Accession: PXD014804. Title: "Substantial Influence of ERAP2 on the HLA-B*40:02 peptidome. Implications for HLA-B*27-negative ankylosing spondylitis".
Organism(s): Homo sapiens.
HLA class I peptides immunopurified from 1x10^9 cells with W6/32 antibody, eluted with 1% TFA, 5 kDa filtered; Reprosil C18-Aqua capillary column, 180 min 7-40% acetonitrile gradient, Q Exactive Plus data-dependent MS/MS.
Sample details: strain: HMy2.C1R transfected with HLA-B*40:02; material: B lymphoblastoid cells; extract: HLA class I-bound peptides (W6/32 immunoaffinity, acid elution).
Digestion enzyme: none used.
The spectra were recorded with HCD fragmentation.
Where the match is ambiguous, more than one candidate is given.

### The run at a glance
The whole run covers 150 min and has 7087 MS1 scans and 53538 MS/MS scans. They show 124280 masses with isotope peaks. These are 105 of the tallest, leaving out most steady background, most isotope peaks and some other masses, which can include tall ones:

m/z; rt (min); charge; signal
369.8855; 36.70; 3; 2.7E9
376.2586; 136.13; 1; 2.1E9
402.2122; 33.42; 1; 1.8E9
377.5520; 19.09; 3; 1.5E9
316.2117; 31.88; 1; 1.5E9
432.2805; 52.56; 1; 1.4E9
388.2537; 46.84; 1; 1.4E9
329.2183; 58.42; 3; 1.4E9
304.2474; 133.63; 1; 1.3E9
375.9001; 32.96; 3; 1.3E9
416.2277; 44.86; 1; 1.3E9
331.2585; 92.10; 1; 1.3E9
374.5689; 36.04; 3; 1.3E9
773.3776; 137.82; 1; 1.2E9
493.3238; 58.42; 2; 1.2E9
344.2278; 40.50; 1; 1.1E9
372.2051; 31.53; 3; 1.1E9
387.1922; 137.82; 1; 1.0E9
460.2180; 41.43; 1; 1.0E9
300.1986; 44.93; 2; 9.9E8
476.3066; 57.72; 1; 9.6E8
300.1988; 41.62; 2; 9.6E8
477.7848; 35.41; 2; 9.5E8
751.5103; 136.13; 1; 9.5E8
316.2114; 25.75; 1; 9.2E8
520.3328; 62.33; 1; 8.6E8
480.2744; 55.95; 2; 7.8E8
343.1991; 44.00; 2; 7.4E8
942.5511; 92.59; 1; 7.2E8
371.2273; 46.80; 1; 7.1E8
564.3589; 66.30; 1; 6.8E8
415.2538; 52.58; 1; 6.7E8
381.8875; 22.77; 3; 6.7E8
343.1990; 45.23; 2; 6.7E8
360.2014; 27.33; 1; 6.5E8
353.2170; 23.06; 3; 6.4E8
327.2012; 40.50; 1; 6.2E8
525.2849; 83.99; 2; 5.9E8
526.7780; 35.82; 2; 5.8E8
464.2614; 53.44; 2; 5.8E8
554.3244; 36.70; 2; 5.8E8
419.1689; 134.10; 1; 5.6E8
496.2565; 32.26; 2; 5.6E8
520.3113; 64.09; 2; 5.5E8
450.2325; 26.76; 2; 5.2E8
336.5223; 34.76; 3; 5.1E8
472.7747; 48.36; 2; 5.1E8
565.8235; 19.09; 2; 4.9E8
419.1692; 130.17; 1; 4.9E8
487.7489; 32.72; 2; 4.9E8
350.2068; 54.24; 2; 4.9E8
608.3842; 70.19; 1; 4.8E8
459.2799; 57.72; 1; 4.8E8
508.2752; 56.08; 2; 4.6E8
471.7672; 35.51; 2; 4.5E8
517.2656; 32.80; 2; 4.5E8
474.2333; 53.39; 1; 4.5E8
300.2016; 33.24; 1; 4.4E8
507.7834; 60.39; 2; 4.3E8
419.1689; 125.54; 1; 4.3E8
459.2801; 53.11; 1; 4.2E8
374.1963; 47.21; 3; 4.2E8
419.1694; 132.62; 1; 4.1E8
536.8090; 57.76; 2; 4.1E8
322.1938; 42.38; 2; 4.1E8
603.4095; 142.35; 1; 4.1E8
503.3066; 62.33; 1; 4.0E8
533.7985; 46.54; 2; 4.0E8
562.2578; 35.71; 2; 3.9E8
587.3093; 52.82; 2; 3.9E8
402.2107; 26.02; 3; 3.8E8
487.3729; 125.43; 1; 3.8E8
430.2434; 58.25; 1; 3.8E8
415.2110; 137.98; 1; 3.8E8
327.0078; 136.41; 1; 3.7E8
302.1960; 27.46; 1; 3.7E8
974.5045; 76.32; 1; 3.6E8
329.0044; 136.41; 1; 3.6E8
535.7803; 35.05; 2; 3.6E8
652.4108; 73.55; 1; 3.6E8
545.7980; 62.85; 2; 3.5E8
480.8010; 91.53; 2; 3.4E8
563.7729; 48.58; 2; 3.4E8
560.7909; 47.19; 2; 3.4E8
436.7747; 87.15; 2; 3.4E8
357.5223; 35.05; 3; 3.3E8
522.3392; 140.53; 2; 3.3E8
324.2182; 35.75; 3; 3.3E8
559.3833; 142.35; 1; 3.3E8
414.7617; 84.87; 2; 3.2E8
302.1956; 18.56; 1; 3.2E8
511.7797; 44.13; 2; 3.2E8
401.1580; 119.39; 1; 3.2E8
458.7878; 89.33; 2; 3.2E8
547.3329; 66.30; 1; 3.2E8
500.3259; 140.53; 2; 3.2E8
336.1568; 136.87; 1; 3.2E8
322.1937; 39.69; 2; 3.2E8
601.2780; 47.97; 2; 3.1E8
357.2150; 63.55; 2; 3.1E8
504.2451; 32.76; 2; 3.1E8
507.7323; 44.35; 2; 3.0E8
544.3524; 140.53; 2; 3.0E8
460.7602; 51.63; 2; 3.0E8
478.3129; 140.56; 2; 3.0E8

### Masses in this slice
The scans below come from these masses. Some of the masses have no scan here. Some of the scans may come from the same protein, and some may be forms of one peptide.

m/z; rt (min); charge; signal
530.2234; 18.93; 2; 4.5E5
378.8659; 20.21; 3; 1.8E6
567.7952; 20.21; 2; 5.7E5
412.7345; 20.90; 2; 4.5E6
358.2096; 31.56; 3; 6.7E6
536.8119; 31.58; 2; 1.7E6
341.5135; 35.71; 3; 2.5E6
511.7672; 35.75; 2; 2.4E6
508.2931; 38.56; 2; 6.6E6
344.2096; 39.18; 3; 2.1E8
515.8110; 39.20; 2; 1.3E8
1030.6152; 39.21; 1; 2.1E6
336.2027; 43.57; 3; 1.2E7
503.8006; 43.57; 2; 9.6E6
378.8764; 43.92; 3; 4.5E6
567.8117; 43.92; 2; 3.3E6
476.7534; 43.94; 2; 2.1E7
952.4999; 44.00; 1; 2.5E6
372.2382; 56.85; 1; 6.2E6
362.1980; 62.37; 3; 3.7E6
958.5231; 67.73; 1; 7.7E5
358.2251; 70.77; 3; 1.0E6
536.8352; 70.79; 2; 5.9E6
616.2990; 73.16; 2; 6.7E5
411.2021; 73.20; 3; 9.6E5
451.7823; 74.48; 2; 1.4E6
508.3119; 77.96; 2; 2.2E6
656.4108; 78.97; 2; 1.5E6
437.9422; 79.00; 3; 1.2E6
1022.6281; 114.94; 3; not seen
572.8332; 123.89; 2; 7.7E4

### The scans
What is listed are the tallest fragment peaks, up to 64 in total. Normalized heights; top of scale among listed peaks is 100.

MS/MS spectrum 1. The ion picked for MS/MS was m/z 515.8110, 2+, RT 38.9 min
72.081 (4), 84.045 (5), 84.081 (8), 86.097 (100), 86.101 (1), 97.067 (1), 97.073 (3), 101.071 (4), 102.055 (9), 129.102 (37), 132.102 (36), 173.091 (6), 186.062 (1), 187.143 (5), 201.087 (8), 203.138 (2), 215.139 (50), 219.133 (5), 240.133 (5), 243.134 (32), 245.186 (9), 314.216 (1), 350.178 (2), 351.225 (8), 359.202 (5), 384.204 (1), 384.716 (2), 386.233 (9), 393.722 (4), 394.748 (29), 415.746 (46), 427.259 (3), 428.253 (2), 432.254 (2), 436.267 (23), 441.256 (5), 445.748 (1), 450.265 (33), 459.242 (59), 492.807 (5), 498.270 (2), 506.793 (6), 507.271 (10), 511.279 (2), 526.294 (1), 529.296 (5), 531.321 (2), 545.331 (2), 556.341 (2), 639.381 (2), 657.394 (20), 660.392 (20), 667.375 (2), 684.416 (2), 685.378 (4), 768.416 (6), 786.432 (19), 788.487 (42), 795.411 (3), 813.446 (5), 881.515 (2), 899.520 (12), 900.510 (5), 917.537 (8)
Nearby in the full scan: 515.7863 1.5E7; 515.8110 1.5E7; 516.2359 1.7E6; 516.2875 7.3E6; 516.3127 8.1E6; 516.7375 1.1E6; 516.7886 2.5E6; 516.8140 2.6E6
Interpreted peaks:
- 132.102: y1 +L
- 245.186: y2 +L
- 660.392: y6
- 788.487: y7 +K
- 394.748: y7++
- 917.537: y8 +E
- 243.134: b2 +LE
- 428.253: b4 +KG
- 556.341: b5 +K
- 786.432: b7 +ET
- 393.722: b7++
- 899.520: b8 +L
- 450.265: b8++
- 386.233: y7-NH3++
- 900.510: y8-NH3
- 667.375: b6-H2O
- 768.416: b7-H2O
- 384.716: b7-H2O++
- 881.515: b8-H2O
- 441.256: b8-H2O++
- 215.139: a2
- 314.216: internal KGK
- 84.045: immonium E-H2O
- 84.081: immonium K-NH3
- 86.097: immonium L/I
- 102.055: immonium E
What it could be:
  LEKGKETLL - 99%

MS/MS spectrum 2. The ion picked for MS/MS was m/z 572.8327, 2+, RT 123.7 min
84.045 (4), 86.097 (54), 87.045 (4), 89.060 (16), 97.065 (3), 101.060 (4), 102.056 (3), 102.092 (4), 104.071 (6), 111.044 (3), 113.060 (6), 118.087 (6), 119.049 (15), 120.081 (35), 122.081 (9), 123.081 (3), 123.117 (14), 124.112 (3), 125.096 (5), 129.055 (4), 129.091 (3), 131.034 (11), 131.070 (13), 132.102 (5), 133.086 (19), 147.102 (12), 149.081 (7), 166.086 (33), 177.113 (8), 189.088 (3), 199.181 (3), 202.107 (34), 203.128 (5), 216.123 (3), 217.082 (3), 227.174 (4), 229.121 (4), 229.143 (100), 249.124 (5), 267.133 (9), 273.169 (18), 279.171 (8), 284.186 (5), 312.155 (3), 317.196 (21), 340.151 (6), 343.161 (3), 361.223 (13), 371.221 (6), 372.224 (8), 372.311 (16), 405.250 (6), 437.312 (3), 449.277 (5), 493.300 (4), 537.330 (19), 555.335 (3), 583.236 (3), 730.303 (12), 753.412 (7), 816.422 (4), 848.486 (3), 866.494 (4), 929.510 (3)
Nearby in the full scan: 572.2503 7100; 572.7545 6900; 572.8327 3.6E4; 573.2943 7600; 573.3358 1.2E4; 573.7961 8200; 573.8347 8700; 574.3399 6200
Interpreted peaks: nothing assigned
What it could be: not identified

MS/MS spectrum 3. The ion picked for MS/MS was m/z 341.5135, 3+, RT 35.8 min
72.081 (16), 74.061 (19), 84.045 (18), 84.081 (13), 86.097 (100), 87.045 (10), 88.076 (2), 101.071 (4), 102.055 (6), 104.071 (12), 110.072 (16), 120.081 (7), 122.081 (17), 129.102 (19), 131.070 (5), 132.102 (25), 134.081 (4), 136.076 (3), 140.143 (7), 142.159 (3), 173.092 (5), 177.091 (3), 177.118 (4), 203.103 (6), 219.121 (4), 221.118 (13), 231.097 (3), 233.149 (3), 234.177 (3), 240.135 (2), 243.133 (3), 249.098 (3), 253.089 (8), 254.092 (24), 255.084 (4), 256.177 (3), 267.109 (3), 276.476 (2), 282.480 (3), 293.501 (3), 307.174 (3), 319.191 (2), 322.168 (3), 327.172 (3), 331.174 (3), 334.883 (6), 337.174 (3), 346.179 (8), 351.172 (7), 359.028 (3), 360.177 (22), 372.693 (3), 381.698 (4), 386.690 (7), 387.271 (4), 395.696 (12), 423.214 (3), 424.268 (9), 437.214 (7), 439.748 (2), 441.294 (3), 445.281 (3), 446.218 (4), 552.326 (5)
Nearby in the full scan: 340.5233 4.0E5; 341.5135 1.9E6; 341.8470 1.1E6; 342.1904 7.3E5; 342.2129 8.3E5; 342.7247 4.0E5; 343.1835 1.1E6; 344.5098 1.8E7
Interpreted peaks:
- 132.102: y1 +L
- 233.149: y2 +T
- 231.097: b2 +TE
- 360.177: b6++
- 395.696: b7++ +A
- 446.218: b8++ +T
- 319.191: y6-H2O++
- 351.172: b6-H2O++
- 386.690: b7-H2O++
- 437.214: b8-H2O++
- 74.061: a1
- 203.103: a2
- 173.092: internal AT
- 249.098: internal EH-H2O
- 267.109: internal EH
- 84.045: immonium E-H2O
- 86.097: immonium L/I
- 102.055: immonium E
- 110.072: immonium H
What it could be:
  TEHTLHATL - 98%

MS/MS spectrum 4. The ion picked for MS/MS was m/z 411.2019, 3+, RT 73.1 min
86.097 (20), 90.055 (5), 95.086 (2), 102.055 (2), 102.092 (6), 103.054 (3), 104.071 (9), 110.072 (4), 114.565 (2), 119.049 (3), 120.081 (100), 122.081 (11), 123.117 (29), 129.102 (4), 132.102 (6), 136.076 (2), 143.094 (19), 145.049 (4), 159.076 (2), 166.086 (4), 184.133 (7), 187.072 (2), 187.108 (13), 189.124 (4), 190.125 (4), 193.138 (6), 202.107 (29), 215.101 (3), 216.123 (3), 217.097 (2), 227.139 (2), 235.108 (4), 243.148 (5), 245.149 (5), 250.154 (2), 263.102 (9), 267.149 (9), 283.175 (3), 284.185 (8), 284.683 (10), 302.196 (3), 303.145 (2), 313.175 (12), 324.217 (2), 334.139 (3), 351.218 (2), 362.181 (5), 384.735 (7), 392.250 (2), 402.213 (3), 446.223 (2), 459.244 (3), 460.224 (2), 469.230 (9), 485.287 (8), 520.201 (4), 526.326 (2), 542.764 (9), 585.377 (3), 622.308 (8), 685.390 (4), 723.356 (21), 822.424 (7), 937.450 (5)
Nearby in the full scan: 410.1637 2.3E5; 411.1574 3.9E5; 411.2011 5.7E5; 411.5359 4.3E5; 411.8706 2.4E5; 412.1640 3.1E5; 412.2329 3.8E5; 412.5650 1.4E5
Interpreted peaks:
- 166.086: y1 +F
- 303.145: y2 +H
- 459.244: y3 +R
- 622.308: y4 +Y
- 723.356: y5 +T
- 362.181: y5++
- 822.424: y6 +V
- 937.450: y7 +D
- 469.230: y7++
- 542.764: y8++ +F
- 460.224: y7-H2O++
- 267.149: a2
- 110.072: immonium H
- 120.081: immonium F
- 136.076: immonium Y
What it could be:
  FFDVTYRHF - 99%

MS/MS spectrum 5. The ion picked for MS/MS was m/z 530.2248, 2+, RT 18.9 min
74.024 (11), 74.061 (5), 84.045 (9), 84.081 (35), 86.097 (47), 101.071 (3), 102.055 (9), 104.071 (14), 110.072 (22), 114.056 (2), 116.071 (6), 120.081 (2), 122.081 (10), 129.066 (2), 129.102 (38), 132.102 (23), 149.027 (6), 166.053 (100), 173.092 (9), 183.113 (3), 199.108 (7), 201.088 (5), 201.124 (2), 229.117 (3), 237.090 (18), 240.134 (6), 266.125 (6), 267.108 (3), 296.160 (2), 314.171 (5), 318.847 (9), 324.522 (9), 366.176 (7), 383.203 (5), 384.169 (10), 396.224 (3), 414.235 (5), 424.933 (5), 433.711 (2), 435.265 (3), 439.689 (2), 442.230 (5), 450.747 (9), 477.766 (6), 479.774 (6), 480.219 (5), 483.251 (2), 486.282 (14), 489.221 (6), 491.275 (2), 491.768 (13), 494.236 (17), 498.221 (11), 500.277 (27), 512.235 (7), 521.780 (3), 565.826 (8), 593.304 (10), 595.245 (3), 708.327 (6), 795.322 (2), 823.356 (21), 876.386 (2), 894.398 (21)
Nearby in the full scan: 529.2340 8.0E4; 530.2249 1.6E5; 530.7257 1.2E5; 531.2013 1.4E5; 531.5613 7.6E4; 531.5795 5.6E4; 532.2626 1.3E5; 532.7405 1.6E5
Interpreted peaks:
- 166.053: y1 +M[+15.9949]
- 237.090: y2 +A
- 229.117: b2 +VE
- 366.176: b3 +H
- 494.236: b4 +Q
- 593.304: b5 +V
- 708.327: b6 +D
- 823.356: b7 +D
- 894.398: b8 +A
- 173.092: y2-CH4SO
- 876.386: b8-H2O
- 201.124: a2
- 498.221: prec-CH4SO++
- 480.219: internal HQVD
- 84.045: immonium E-H2O
- 101.071: immonium Q
- 102.055: immonium E
- 110.072: immonium H
What it could be:
  VEHQVDDAM[+15.9949] - 99%

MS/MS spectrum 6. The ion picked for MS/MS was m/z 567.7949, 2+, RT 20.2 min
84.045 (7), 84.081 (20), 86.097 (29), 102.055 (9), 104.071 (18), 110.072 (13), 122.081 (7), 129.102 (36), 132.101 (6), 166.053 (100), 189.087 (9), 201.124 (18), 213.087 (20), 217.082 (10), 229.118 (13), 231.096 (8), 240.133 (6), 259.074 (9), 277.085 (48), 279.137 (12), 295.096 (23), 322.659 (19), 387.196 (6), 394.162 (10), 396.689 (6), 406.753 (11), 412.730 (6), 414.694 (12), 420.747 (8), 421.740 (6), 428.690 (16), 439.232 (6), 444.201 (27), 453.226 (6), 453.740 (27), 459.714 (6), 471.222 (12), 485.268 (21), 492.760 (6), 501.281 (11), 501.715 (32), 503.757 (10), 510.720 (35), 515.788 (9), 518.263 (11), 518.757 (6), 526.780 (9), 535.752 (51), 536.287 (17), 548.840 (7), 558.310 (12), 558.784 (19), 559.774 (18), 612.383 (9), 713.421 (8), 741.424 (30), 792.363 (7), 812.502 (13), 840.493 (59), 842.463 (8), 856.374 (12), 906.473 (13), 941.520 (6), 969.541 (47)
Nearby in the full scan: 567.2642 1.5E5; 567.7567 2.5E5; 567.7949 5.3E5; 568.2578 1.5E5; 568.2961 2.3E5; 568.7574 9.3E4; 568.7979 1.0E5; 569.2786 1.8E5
Interpreted peaks:
- 166.053: y1 +M[+15.9949]
- 295.096: y2 +E
- 394.162: y3 +V
- 906.473: y7
- 453.740: y7++
- 518.263: y8++ +E
- 229.118: b2 +VE
- 741.424: b6
- 840.493: b7 +V
- 420.747: b7++
- 969.541: b8 +E
- 485.268: b8++
- 231.096: y2-CH4SO
- 277.085: y2-H2O
- 421.740: y7-CH4SO++
- 201.124: a2
- 812.502: a7
- 558.784: prec-H2O++
- 84.045: immonium E-H2O
- 84.081: immonium K-NH3
- 102.055: immonium E
What it could be:
  VEKREVVEM[+15.9949] - 99%

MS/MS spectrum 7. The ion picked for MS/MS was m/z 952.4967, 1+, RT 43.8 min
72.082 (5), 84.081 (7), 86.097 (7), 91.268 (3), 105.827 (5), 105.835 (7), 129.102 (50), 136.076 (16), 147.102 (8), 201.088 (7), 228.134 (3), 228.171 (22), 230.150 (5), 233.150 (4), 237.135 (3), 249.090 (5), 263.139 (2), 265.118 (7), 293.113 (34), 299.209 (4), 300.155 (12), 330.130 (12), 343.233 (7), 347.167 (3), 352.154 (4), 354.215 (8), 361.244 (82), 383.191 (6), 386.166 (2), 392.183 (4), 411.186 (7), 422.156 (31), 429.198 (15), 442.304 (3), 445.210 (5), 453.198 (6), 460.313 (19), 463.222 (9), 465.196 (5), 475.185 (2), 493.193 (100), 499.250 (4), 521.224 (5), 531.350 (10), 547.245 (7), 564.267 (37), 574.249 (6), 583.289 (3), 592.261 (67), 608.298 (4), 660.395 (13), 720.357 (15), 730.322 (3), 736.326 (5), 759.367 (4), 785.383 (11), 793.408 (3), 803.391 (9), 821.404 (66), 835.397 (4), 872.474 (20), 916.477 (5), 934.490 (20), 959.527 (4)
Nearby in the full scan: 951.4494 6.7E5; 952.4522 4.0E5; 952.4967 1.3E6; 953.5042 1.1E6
Interpreted peaks:
- 233.150: y2 +TL
- 361.244: y3 +K
- 460.313: y4 +V
- 531.350: y5 +A
- 660.395: y6 +E
- 293.113: b2 +YE
- 422.156: b3 +E
- 493.193: b4 +A
- 592.261: b5 +V
- 720.357: b6 +K
- 821.404: b7 +T
- 343.233: y3-H2O
- 442.304: y4-H2O
- 475.185: b4-H2O
- 574.249: b5-H2O
- 803.391: b7-H2O
- 265.118: a2
- 465.196: a4
- 564.267: a5
- 793.408: a7
- 934.490: prec-H2O
- 201.088: internal EA
- 228.171: internal VK
- 230.150: internal KT
- 299.209: internal AVK
- 300.155: internal EAV
- 330.130: internal EEA
- 429.198: internal EEAV
- 72.082: immonium V
- 84.081: immonium K-NH3
- 86.097: immonium L/I
- 136.076: immonium Y
What it could be:
  YEEAVKTL - 99%

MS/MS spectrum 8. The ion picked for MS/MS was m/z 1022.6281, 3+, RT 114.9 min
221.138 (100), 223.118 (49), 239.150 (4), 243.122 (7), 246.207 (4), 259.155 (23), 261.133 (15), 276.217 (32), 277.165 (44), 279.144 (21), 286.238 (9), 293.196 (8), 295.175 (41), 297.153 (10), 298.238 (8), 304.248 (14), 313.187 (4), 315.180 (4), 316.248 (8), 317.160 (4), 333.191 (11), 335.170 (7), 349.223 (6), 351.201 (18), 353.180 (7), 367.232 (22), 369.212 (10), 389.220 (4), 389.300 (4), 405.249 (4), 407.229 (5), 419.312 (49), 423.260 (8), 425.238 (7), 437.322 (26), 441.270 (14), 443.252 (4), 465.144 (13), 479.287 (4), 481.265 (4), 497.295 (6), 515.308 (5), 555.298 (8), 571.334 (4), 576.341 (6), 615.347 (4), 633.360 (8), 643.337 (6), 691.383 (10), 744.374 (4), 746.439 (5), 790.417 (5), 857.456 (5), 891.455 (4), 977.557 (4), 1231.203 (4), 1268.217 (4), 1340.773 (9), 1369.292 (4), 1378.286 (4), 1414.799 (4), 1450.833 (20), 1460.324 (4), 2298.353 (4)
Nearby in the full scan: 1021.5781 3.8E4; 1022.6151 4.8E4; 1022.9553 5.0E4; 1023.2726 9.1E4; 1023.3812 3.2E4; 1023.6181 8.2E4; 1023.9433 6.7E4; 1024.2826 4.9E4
Interpreted peaks: nothing assigned
What it could be: none found

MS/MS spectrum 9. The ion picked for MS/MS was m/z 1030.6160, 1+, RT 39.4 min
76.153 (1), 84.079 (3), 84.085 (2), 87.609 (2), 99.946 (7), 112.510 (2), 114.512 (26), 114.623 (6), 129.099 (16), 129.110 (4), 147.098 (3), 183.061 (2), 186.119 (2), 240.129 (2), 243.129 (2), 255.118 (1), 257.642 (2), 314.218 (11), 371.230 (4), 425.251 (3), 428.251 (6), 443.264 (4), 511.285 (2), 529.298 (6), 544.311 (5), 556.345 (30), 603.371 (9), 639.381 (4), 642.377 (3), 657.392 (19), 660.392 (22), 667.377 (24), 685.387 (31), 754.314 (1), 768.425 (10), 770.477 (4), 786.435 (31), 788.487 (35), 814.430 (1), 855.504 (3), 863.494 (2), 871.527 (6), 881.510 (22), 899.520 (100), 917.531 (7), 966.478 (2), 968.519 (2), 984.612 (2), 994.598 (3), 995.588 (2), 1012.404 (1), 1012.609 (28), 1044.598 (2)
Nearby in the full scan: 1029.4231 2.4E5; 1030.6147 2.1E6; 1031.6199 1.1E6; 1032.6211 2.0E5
The same neutral mass as scan 1, in a different charge state. Recurring here: scan 1's b4, b5, b7, b8, y6, y7 and y8.
Interpreted peaks:
- 603.371: y5
- 660.392: y6 +G
- 788.487: y7 +K
- 917.531: y8 +E
- 371.230: b3 +LEK
- 428.251: b4 +G
- 556.345: b5 +K
- 685.387: b6 +E
- 786.435: b7 +T
- 899.520: b8 +L
- 642.377: y6-H2O
- 770.477: y7-H2O
- 667.377: b6-H2O
- 768.425: b7-H2O
- 881.510: b8-H2O
- 657.392: a6
- 871.527: a8
- 1012.609: prec-H2O
- 314.218: internal KGK
- 443.264: internal EKGK
What it could be:
  LEKGKETLL - 99%

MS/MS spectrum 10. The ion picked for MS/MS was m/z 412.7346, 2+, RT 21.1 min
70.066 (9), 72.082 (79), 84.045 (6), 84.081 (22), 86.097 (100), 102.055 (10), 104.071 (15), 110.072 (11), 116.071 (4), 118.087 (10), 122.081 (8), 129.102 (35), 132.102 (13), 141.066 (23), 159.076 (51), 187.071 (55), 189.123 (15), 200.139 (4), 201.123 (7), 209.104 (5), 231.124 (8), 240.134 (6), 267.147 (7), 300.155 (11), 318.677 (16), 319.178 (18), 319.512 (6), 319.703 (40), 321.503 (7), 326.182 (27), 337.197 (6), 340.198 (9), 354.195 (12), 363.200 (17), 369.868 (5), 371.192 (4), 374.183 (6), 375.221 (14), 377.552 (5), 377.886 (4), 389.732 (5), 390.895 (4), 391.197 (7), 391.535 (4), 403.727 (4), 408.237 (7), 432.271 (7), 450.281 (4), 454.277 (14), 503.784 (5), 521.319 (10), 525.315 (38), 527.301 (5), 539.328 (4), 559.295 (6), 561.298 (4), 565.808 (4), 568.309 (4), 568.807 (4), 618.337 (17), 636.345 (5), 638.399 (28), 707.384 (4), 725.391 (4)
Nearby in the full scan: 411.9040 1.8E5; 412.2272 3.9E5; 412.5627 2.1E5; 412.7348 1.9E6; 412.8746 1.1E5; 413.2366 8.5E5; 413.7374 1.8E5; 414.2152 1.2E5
Interpreted peaks:
- 118.087: y1 +V
- 189.123: y2 +A
- 326.182: y3 +H
- 454.277: y4 +K
- 525.315: y5 +A
- 638.399: y6 +L
- 319.703: y6++
- 187.071: b2 +GE
- 300.155: b3 +L
- 371.192: b4 +A
- 636.345: b6 +KH
- 318.677: b6++
- 707.384: b7 +A
- 354.195: b7++
- 375.221: y7-H2O++
- 618.337: b6-H2O
- 159.076: a2
- 403.727: prec-H2O++
- 200.139: internal AK
- 209.104: internal HA
- 337.197: internal AKH
- 408.237: internal AKHA
- 450.281: internal LAKH
- 72.082: immonium V
- 84.045: immonium E-H2O
- 84.081: immonium K-NH3
- 86.097: immonium L/I
- 102.055: immonium E
- 110.072: immonium H
What it could be:
  GELAKHAV - 99%

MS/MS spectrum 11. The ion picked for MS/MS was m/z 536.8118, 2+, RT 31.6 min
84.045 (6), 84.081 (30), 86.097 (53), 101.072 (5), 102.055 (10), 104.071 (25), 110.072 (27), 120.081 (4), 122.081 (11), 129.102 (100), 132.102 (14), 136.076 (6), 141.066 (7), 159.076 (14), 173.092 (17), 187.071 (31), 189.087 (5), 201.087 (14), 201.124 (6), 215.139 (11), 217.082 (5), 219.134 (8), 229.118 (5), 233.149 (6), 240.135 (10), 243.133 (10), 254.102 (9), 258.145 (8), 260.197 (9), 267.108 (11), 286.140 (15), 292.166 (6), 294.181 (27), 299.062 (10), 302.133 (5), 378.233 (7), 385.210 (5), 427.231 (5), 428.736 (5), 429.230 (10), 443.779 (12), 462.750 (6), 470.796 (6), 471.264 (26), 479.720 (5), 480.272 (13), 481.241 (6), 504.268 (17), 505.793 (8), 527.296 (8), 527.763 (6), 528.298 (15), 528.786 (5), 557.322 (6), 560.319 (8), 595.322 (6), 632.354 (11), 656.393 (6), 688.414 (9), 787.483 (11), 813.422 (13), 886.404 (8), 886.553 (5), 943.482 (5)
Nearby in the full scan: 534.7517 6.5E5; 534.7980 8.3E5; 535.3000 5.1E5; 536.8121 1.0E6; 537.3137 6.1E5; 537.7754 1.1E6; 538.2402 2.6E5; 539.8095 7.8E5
Interpreted peaks:
- 132.102: y1 +I
- 260.197: y2 +K
- 560.319: y4 +HY
- 688.414: y5 +K
- 787.483: y6 +V
- 886.553: y7 +V
- 443.779: y7++
- 187.071: b2 +GE
- 286.140: b3 +V
- 385.210: b4 +V
- 813.422: b7 +KHY
- 471.264: b8++ +K
- 632.354: b6-H2O
- 462.750: b8-NH3++
- 159.076: a2
- 258.145: a3
- 528.298: prec-NH3++
- 557.322: internal KHYK
- 84.045: immonium E-H2O
- 84.081: immonium K-NH3
- 86.097: immonium L/I
- 102.055: immonium E
- 110.072: immonium H
- 136.076: immonium Y
What it could be:
  GEVVKHYKI - 99%

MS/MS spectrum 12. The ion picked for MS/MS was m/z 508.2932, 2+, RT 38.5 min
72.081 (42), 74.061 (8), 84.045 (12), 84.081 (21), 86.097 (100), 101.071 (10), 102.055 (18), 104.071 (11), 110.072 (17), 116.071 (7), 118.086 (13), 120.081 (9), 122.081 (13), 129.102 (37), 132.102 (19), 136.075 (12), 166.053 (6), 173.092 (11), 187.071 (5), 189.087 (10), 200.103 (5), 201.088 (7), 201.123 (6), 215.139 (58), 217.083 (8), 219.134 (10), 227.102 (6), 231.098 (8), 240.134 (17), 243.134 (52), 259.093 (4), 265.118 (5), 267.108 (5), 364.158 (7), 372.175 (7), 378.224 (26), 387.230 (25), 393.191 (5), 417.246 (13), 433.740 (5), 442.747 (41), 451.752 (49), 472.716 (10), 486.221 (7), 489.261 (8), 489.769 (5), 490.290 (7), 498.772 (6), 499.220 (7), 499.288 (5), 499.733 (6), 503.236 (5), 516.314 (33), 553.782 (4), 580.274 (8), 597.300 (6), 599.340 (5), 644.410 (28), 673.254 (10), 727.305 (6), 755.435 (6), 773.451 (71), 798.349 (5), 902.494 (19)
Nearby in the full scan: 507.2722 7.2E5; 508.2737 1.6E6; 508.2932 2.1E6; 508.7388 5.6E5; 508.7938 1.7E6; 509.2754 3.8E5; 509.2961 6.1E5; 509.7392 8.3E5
Interpreted peaks:
- 132.102: y1 +L
- 417.246: y3 +RE
- 516.314: y4 +V
- 644.410: y5 +K
- 773.451: y6 +E
- 387.230: y6++
- 902.494: y7 +E
- 451.752: y7++
- 243.134: b2 +LE
- 372.175: b3 +E
- 599.340: b5 +KV
- 755.435: b6 +R
- 378.224: b6++
- 442.747: b7++ +E
- 433.740: b7-H2O++
- 215.139: a2
- 499.288: prec-H2O++
- 231.098: internal EE-CO
- 259.093: internal EE
- 72.081: immonium V
- 84.045: immonium E-H2O
- 84.081: immonium K-NH3
- 86.097: immonium L/I
- 102.055: immonium E
What it could be:
  LEEKVREL - 99%

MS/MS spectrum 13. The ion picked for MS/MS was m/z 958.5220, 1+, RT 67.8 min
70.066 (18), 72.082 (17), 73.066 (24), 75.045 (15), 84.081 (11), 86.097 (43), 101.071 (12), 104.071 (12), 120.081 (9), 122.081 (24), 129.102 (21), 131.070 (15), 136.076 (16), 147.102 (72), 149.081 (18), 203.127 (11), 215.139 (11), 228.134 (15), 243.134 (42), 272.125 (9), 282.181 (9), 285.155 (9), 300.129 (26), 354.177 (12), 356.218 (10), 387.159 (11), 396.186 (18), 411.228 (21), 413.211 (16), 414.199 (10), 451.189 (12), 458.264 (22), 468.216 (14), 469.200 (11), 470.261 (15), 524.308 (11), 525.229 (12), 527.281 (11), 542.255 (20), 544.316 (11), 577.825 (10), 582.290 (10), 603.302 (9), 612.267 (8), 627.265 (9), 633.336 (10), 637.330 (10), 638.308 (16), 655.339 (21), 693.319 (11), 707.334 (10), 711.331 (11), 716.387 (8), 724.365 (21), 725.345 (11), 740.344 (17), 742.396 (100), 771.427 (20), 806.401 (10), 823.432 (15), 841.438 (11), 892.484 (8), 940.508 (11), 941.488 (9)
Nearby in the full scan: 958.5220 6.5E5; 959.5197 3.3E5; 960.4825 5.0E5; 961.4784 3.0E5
Interpreted peaks:
- 603.302: y6
- 716.387: y7 +I
- 243.134: b2 +IE
- 356.218: b3 +I
- 470.261: b4 +N
- 527.281: b5 +G
- 655.339: b6 +Q
- 841.438: b8 +SV
- 637.330: b6-H2O
- 638.308: b6-NH3
- 724.365: b7-H2O
- 725.345: b7-NH3
- 823.432: b8-H2O
- 215.139: a2
- 940.508: prec-H2O
- 941.488: prec-NH3
- 285.155: internal ING
- 300.129: internal NGQ
- 387.159: internal NGQS
- 413.211: internal INGQ
- 414.199: internal EING
- 72.082: immonium V
- 86.097: immonium L/I
- 101.071: immonium Q
What it could be:
  IEINGQSVV - 99%

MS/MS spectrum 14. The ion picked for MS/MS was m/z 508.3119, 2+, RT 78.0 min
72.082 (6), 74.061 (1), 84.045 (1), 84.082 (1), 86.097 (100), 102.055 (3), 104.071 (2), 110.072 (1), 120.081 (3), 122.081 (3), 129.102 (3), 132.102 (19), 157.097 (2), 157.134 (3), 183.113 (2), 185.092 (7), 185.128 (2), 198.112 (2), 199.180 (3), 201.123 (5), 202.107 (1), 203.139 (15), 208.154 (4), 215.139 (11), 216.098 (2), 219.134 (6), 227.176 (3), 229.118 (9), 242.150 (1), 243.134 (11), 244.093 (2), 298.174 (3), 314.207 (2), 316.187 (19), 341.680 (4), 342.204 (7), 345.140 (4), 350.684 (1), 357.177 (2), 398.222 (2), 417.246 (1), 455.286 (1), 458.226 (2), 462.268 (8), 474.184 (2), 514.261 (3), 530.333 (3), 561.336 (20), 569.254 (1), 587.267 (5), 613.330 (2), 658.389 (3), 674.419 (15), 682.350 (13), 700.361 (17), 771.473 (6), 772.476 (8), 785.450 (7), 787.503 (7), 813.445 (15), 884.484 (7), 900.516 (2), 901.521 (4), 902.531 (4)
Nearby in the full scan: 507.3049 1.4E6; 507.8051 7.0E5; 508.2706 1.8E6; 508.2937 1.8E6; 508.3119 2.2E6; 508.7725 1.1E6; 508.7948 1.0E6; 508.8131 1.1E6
Interpreted peaks:
- 132.102: y1 +L
- 219.134: y2 +S
- 462.268: y4 +SR
- 561.336: y5 +V
- 674.419: y6 +L
- 787.503: y7 +I
- 902.531: y8 +D
- 229.118: b2 +LD
- 342.204: b3 +I
- 455.286: b4 +L
- 201.123: a2
- 314.207: a3
- 199.180: internal IL-CO
- 227.176: internal IL
- 72.082: immonium V
- 86.097: immonium L/I
What it could be:
  LDILVSRSL - 99%

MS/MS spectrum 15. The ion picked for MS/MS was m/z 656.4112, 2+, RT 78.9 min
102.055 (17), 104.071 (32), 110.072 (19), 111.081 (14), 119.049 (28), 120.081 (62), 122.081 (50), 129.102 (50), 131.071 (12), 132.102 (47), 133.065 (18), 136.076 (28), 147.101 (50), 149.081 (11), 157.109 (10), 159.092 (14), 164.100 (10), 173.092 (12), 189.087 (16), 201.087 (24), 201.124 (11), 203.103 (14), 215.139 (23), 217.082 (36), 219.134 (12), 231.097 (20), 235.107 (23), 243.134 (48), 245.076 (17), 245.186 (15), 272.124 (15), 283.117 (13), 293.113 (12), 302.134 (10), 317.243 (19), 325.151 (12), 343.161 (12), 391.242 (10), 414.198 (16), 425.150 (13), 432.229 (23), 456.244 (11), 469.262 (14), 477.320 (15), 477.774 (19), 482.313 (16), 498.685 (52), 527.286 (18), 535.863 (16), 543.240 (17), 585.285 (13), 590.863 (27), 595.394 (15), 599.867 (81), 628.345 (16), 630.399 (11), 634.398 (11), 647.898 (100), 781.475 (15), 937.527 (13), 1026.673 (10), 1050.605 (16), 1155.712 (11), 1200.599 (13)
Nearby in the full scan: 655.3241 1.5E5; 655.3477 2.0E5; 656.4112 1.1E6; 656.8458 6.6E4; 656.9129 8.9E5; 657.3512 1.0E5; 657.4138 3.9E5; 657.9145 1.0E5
Interpreted peaks:
- 132.102: y1 +L
- 245.186: y2 +L
- 1026.673: y9
- 1155.712: y10 +E
- 527.286: b4
- 628.345: b5 +T
- 477.774: b8++ +AVR
- 590.863: b10++ +LL
- 937.527: b8-NH3
- 469.262: b8-NH3++
- 1050.605: b9-NH3
- 647.898: prec-NH3++
- 102.055: immonium E
What it could be:
  REIQTAVRLLL - 99%

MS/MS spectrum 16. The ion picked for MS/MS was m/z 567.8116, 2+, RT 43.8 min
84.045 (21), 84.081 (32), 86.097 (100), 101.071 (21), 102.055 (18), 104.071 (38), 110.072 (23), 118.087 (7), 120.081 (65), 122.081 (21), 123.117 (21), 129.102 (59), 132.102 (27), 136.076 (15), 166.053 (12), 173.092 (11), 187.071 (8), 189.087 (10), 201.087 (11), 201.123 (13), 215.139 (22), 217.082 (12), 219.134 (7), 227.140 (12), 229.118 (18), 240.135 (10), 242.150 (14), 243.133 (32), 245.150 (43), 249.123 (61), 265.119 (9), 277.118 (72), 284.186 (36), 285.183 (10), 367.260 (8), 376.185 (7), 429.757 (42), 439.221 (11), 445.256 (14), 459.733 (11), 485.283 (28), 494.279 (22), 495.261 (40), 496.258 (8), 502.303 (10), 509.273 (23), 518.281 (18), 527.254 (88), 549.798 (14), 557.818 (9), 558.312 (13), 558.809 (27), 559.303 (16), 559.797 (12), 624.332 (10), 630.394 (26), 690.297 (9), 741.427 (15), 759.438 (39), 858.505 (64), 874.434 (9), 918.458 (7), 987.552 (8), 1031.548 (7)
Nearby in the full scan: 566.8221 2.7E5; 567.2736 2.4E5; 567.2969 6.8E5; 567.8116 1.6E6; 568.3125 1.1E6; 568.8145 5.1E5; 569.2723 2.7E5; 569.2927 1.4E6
Interpreted peaks:
- 118.087: y1 +V
- 502.303: y4 +REV
- 630.394: y5 +K
- 759.438: y6 +E
- 858.505: y7 +V
- 429.757: y7++
- 987.552: y8 +E
- 494.279: y8++
- 277.118: b2 +FE
- 376.185: b3 +V
- 918.458: b7
- 459.733: b7++
- 509.273: b8++ +V
- 741.427: y6-H2O
- 249.123: a2
- 558.809: prec-H2O++
- 559.303: prec-NH3++
- 84.045: immonium E-H2O
- 84.081: immonium K-NH3
- 102.055: immonium E
- 120.081: immonium F
What it could be:
  FEVEKREVV - 99%

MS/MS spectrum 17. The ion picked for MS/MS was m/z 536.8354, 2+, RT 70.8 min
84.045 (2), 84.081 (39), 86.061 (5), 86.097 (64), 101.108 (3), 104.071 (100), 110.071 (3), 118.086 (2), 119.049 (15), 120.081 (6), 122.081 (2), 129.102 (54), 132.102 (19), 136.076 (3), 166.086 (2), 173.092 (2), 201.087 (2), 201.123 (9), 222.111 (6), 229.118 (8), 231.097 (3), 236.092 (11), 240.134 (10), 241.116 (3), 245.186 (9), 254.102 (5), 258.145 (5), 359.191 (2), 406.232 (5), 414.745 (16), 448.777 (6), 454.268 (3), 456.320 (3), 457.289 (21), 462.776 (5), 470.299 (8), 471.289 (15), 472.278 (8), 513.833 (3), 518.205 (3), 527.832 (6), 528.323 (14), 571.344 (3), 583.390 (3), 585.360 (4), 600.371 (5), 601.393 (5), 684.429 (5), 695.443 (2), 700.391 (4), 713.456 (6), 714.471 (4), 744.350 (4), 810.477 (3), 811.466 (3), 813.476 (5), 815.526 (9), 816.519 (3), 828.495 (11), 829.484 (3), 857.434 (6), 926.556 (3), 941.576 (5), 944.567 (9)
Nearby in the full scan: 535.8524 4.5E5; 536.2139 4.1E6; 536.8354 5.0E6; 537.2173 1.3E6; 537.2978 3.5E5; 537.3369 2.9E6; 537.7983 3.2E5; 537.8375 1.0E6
Interpreted peaks:
- 132.102: y1 +L
- 245.186: y2 +I
- 601.393: y5 +KID
- 714.471: y6 +L
- 815.526: y7 +T
- 944.567: y8 +E
- 258.145: b2 +KE
- 359.191: b3 +T
- 472.278: b4 +L
- 600.371: b5 +K
- 713.456: b6 +I
- 414.745: b7++ +D
- 941.576: b8 +I
- 471.289: b8++
- 583.390: y5-H2O
- 926.556: y8-H2O
- 240.134: b2-H2O
- 241.116: b2-NH3
- 454.268: b4-H2O
- 695.443: b6-H2O
- 810.477: b7-H2O
- 811.466: b7-NH3
- 406.232: b7-NH3++
- 462.776: b8-NH3++
- 101.108: a1
- 527.832: prec-H2O++
- 528.323: prec-NH3++
- 201.123: internal ID-CO
- 229.118: internal ID
- 231.097: internal ET
- 456.320: internal TLKI
- 470.299: internal LKID
- 84.045: immonium E-H2O
- 84.081: immonium K-NH3
- 86.097: immonium L/I
What it could be:
  KETLKIDIL - 99%

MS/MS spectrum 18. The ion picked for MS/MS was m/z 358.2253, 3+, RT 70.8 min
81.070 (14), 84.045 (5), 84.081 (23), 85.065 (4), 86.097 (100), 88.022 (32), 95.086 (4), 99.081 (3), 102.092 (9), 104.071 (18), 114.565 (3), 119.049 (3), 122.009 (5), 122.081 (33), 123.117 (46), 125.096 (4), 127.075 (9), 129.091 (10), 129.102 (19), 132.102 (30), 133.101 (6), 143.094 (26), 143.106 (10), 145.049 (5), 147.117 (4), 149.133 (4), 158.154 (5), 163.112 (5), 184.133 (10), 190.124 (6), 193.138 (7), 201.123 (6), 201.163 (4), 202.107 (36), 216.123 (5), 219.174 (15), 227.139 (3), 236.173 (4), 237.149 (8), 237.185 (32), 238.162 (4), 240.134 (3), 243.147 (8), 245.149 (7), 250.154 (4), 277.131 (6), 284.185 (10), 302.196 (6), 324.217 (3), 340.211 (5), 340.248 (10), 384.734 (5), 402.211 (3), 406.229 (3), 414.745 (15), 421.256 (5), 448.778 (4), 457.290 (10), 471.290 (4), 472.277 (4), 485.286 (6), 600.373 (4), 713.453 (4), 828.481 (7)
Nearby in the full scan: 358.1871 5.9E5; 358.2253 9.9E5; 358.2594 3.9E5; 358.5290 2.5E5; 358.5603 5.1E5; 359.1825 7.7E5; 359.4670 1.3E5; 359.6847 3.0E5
The same neutral mass as scan 17, at another charge and at about the same time. Recurring here: scan 17's b4, b5, b6, b7++, b8++ and y1.
Interpreted peaks:
- 132.102: y1 +L
- 472.277: b4
- 600.373: b5 +K
- 713.453: b6 +I
- 828.481: b7 +D
- 414.745: b7++
- 471.290: b8++ +I
- 240.134: b2-H2O
- 406.229: b7-NH3++
- 84.045: immonium E-H2O
- 84.081: immonium K-NH3
- 86.097: immonium L/I
What it could be:
  KETLKIDIL - 99%

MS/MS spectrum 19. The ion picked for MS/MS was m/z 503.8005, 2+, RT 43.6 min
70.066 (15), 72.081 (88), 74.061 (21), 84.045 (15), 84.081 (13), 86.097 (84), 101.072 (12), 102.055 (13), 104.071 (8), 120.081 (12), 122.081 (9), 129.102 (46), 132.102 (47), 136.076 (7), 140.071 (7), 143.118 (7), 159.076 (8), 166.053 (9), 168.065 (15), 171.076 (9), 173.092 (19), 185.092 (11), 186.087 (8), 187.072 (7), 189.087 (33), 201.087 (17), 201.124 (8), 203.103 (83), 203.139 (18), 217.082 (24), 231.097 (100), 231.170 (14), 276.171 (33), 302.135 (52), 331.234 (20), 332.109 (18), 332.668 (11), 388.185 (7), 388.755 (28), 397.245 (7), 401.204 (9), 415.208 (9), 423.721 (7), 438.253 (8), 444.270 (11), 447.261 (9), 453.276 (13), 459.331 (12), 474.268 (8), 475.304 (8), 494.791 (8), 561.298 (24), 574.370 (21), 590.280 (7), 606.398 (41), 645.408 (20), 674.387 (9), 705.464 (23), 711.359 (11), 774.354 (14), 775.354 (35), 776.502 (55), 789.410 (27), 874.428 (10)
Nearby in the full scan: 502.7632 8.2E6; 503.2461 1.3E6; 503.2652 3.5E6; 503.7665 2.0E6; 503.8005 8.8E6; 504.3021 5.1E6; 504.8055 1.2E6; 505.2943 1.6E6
Interpreted peaks:
- 132.102: y1 +L
- 203.139: y2 +A
- 331.234: y3 +K
- 459.331: y4 +K
- 606.398: y5 +F
- 705.464: y6 +V
- 776.502: y7 +A
- 388.755: y7++
- 453.276: y8++ +E
- 231.097: b2 +TE
- 302.135: b3 +A
- 401.204: b4 +V
- 438.253: b8++
- 444.270: y8-H2O++
- 74.061: a1
- 203.103: a2
- 494.791: prec-H2O++
- 173.092: internal EA-CO
- 201.087: internal EA
- 276.171: internal FK
- 475.304: internal FKKA
- 72.081: immonium V
- 84.045: immonium E-H2O
- 84.081: immonium K-NH3
- 86.097: immonium L/I
- 102.055: immonium E
- 120.081: immonium F
What it could be:
  TEAVFKKAL - 99%

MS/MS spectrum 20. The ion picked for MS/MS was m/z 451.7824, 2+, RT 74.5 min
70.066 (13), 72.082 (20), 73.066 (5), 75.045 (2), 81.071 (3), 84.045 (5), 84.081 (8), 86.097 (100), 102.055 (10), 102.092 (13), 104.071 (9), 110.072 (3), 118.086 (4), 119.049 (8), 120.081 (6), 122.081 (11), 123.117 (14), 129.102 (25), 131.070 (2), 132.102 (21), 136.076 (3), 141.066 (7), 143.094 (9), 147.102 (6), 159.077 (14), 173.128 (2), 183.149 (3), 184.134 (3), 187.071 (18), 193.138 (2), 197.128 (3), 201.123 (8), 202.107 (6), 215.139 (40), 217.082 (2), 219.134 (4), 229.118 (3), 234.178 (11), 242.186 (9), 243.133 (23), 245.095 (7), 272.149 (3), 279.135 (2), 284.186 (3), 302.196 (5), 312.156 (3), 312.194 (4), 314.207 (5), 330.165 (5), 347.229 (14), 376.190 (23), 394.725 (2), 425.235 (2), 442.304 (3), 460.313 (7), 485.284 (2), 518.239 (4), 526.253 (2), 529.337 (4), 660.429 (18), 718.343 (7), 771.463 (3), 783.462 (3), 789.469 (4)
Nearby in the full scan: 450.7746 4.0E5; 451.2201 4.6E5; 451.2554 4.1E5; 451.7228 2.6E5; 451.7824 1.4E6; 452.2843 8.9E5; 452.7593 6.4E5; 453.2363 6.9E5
Interpreted peaks:
- 132.102: y1 +L
- 219.134: y2 +S
- 347.229: y3 +K
- 460.313: y4 +I
- 660.429: y6 +SL
- 789.469: y7 +E
- 243.133: b2 +LE
- 330.165: b3 +S
- 771.463: b7
- 201.123: y2-H2O
- 442.304: y4-H2O
- 312.156: b3-H2O
- 425.235: b4-H2O
- 215.139: a2
- 217.082: internal ES
- 242.186: internal IK
- 314.207: internal SLI
- 84.045: immonium E-H2O
- 84.081: immonium K-NH3
- 86.097: immonium L/I
- 102.055: immonium E
What it could be:
  LESLIKSL - 99%

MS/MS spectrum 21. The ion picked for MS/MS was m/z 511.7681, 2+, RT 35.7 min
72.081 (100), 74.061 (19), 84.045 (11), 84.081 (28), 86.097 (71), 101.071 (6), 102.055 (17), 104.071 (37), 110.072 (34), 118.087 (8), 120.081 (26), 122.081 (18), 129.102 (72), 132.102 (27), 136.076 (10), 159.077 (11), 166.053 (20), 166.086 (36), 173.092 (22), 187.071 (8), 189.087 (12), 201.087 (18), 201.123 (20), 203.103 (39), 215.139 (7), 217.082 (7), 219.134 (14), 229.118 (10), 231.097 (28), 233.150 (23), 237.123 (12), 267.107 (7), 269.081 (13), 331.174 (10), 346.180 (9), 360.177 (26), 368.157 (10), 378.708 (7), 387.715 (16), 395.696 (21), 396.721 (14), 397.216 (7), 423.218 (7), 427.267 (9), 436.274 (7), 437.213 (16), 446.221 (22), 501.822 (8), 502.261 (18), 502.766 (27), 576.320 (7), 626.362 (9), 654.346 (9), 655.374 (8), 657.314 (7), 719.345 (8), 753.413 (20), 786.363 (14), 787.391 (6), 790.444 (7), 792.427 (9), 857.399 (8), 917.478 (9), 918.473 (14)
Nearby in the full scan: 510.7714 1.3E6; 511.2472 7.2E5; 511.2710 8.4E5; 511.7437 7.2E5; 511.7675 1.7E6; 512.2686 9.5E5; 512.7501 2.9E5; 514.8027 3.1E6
Same neutral mass as scan 3, at another charge and at about the same time. Recurring here: scan 3's b2, b6++, b7++, b8++, y1 and y2.
Interpreted peaks:
- 132.102: y1 +L
- 233.150: y2 +T
- 655.374: y6
- 396.721: y7++ +H
- 231.097: b2 +TE
- 368.157: b3 +H
- 719.345: b6 +TLH
- 360.177: b6++
- 395.696: b7++ +A
- 446.221: b8++ +T
- 215.139: y2-H2O
- 387.715: y7-H2O++
- 437.213: b8-H2O++
- 74.061: a1
- 203.103: a2
- 502.766: prec-H2O++
- 84.045: immonium E-H2O
- 86.097: immonium L/I
- 102.055: immonium E
- 110.072: immonium H
What it could be:
  TEHTLHATL - 99%

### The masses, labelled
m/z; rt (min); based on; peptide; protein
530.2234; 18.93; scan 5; VEHQVDDAM[+15.9949]; ASNS
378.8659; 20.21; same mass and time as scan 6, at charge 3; VEKREVVEM[+15.9949]; DOCK4
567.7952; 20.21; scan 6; VEKREVVEM[+15.9949]; DOCK4
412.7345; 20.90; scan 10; GELAKHAV; H2BC11 (or a close relative)
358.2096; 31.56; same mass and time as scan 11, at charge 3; GEVVKHYKI; LCK
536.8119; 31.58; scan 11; GEVVKHYKI; LCK
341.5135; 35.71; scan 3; TEHTLHATL; NPHP4
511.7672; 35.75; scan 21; TEHTLHATL; NPHP4
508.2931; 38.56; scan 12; LEEKVREL; DCTN1
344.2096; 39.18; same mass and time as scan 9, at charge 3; LEKGKETLL; HLA-E
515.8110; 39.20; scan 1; LEKGKETLL; HLA-E
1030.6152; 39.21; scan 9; LEKGKETLL; HLA-E
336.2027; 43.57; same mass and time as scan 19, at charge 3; TEAVFKKAL; UTP6
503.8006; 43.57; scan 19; TEAVFKKAL; UTP6
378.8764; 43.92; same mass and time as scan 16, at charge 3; FEVEKREVV; DOCK4
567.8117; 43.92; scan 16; FEVEKREVV; DOCK4
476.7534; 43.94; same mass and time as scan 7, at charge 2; YEEAVKTL; UTP6
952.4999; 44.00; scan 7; YEEAVKTL; UTP6
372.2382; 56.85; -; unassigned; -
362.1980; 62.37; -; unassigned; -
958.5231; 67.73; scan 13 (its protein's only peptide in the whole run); IEINGQSVV; APBA3 (or a close relative) (rests on one peptide)
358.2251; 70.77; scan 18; KETLKIDIL; IFI16
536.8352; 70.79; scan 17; KETLKIDIL; IFI16
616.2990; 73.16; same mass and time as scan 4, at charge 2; FFDVTYRHF; NPHP4
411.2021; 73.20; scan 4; FFDVTYRHF; NPHP4
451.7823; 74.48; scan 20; LESLIKSL; CENPP
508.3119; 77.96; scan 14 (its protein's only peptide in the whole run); LDILVSRSL; SNRPA (rests on one peptide)
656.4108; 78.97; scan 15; REIQTAVRLLL; H2BC11 (or a close relative)
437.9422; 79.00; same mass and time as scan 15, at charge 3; REIQTAVRLLL; H2BC11 (or a close relative)
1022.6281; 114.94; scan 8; unassigned; -
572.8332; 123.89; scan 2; unassigned; -

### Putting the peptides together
- Scans 3, 4 and 21: 2 peptides of Nephrocystin-4 (NPHP4, O75161). These scans cover residues 62-70 and 977-985 of its 1426 residues.
- Scans 6 and 16: 2 peptides of Dedicator of cytokinesis protein 4 (DOCK4, Q8N1I0). These scans cover residues 1456-1466 of its 1966 residues.
- Scans 7 and 19: 2 peptides of U3 small nucleolar RNA-associated protein 6 homolog (UTP6, Q9NYH9). These scans cover residues 313-320 and 457-465 of its 597 residues.
- Scans 10 and 15: 2 peptides of Histone H2B type 1-J (H2BC11, P06899). These scans cover residues 93-103 and 105-112 of its 126 residues. Each could also come from a close relative.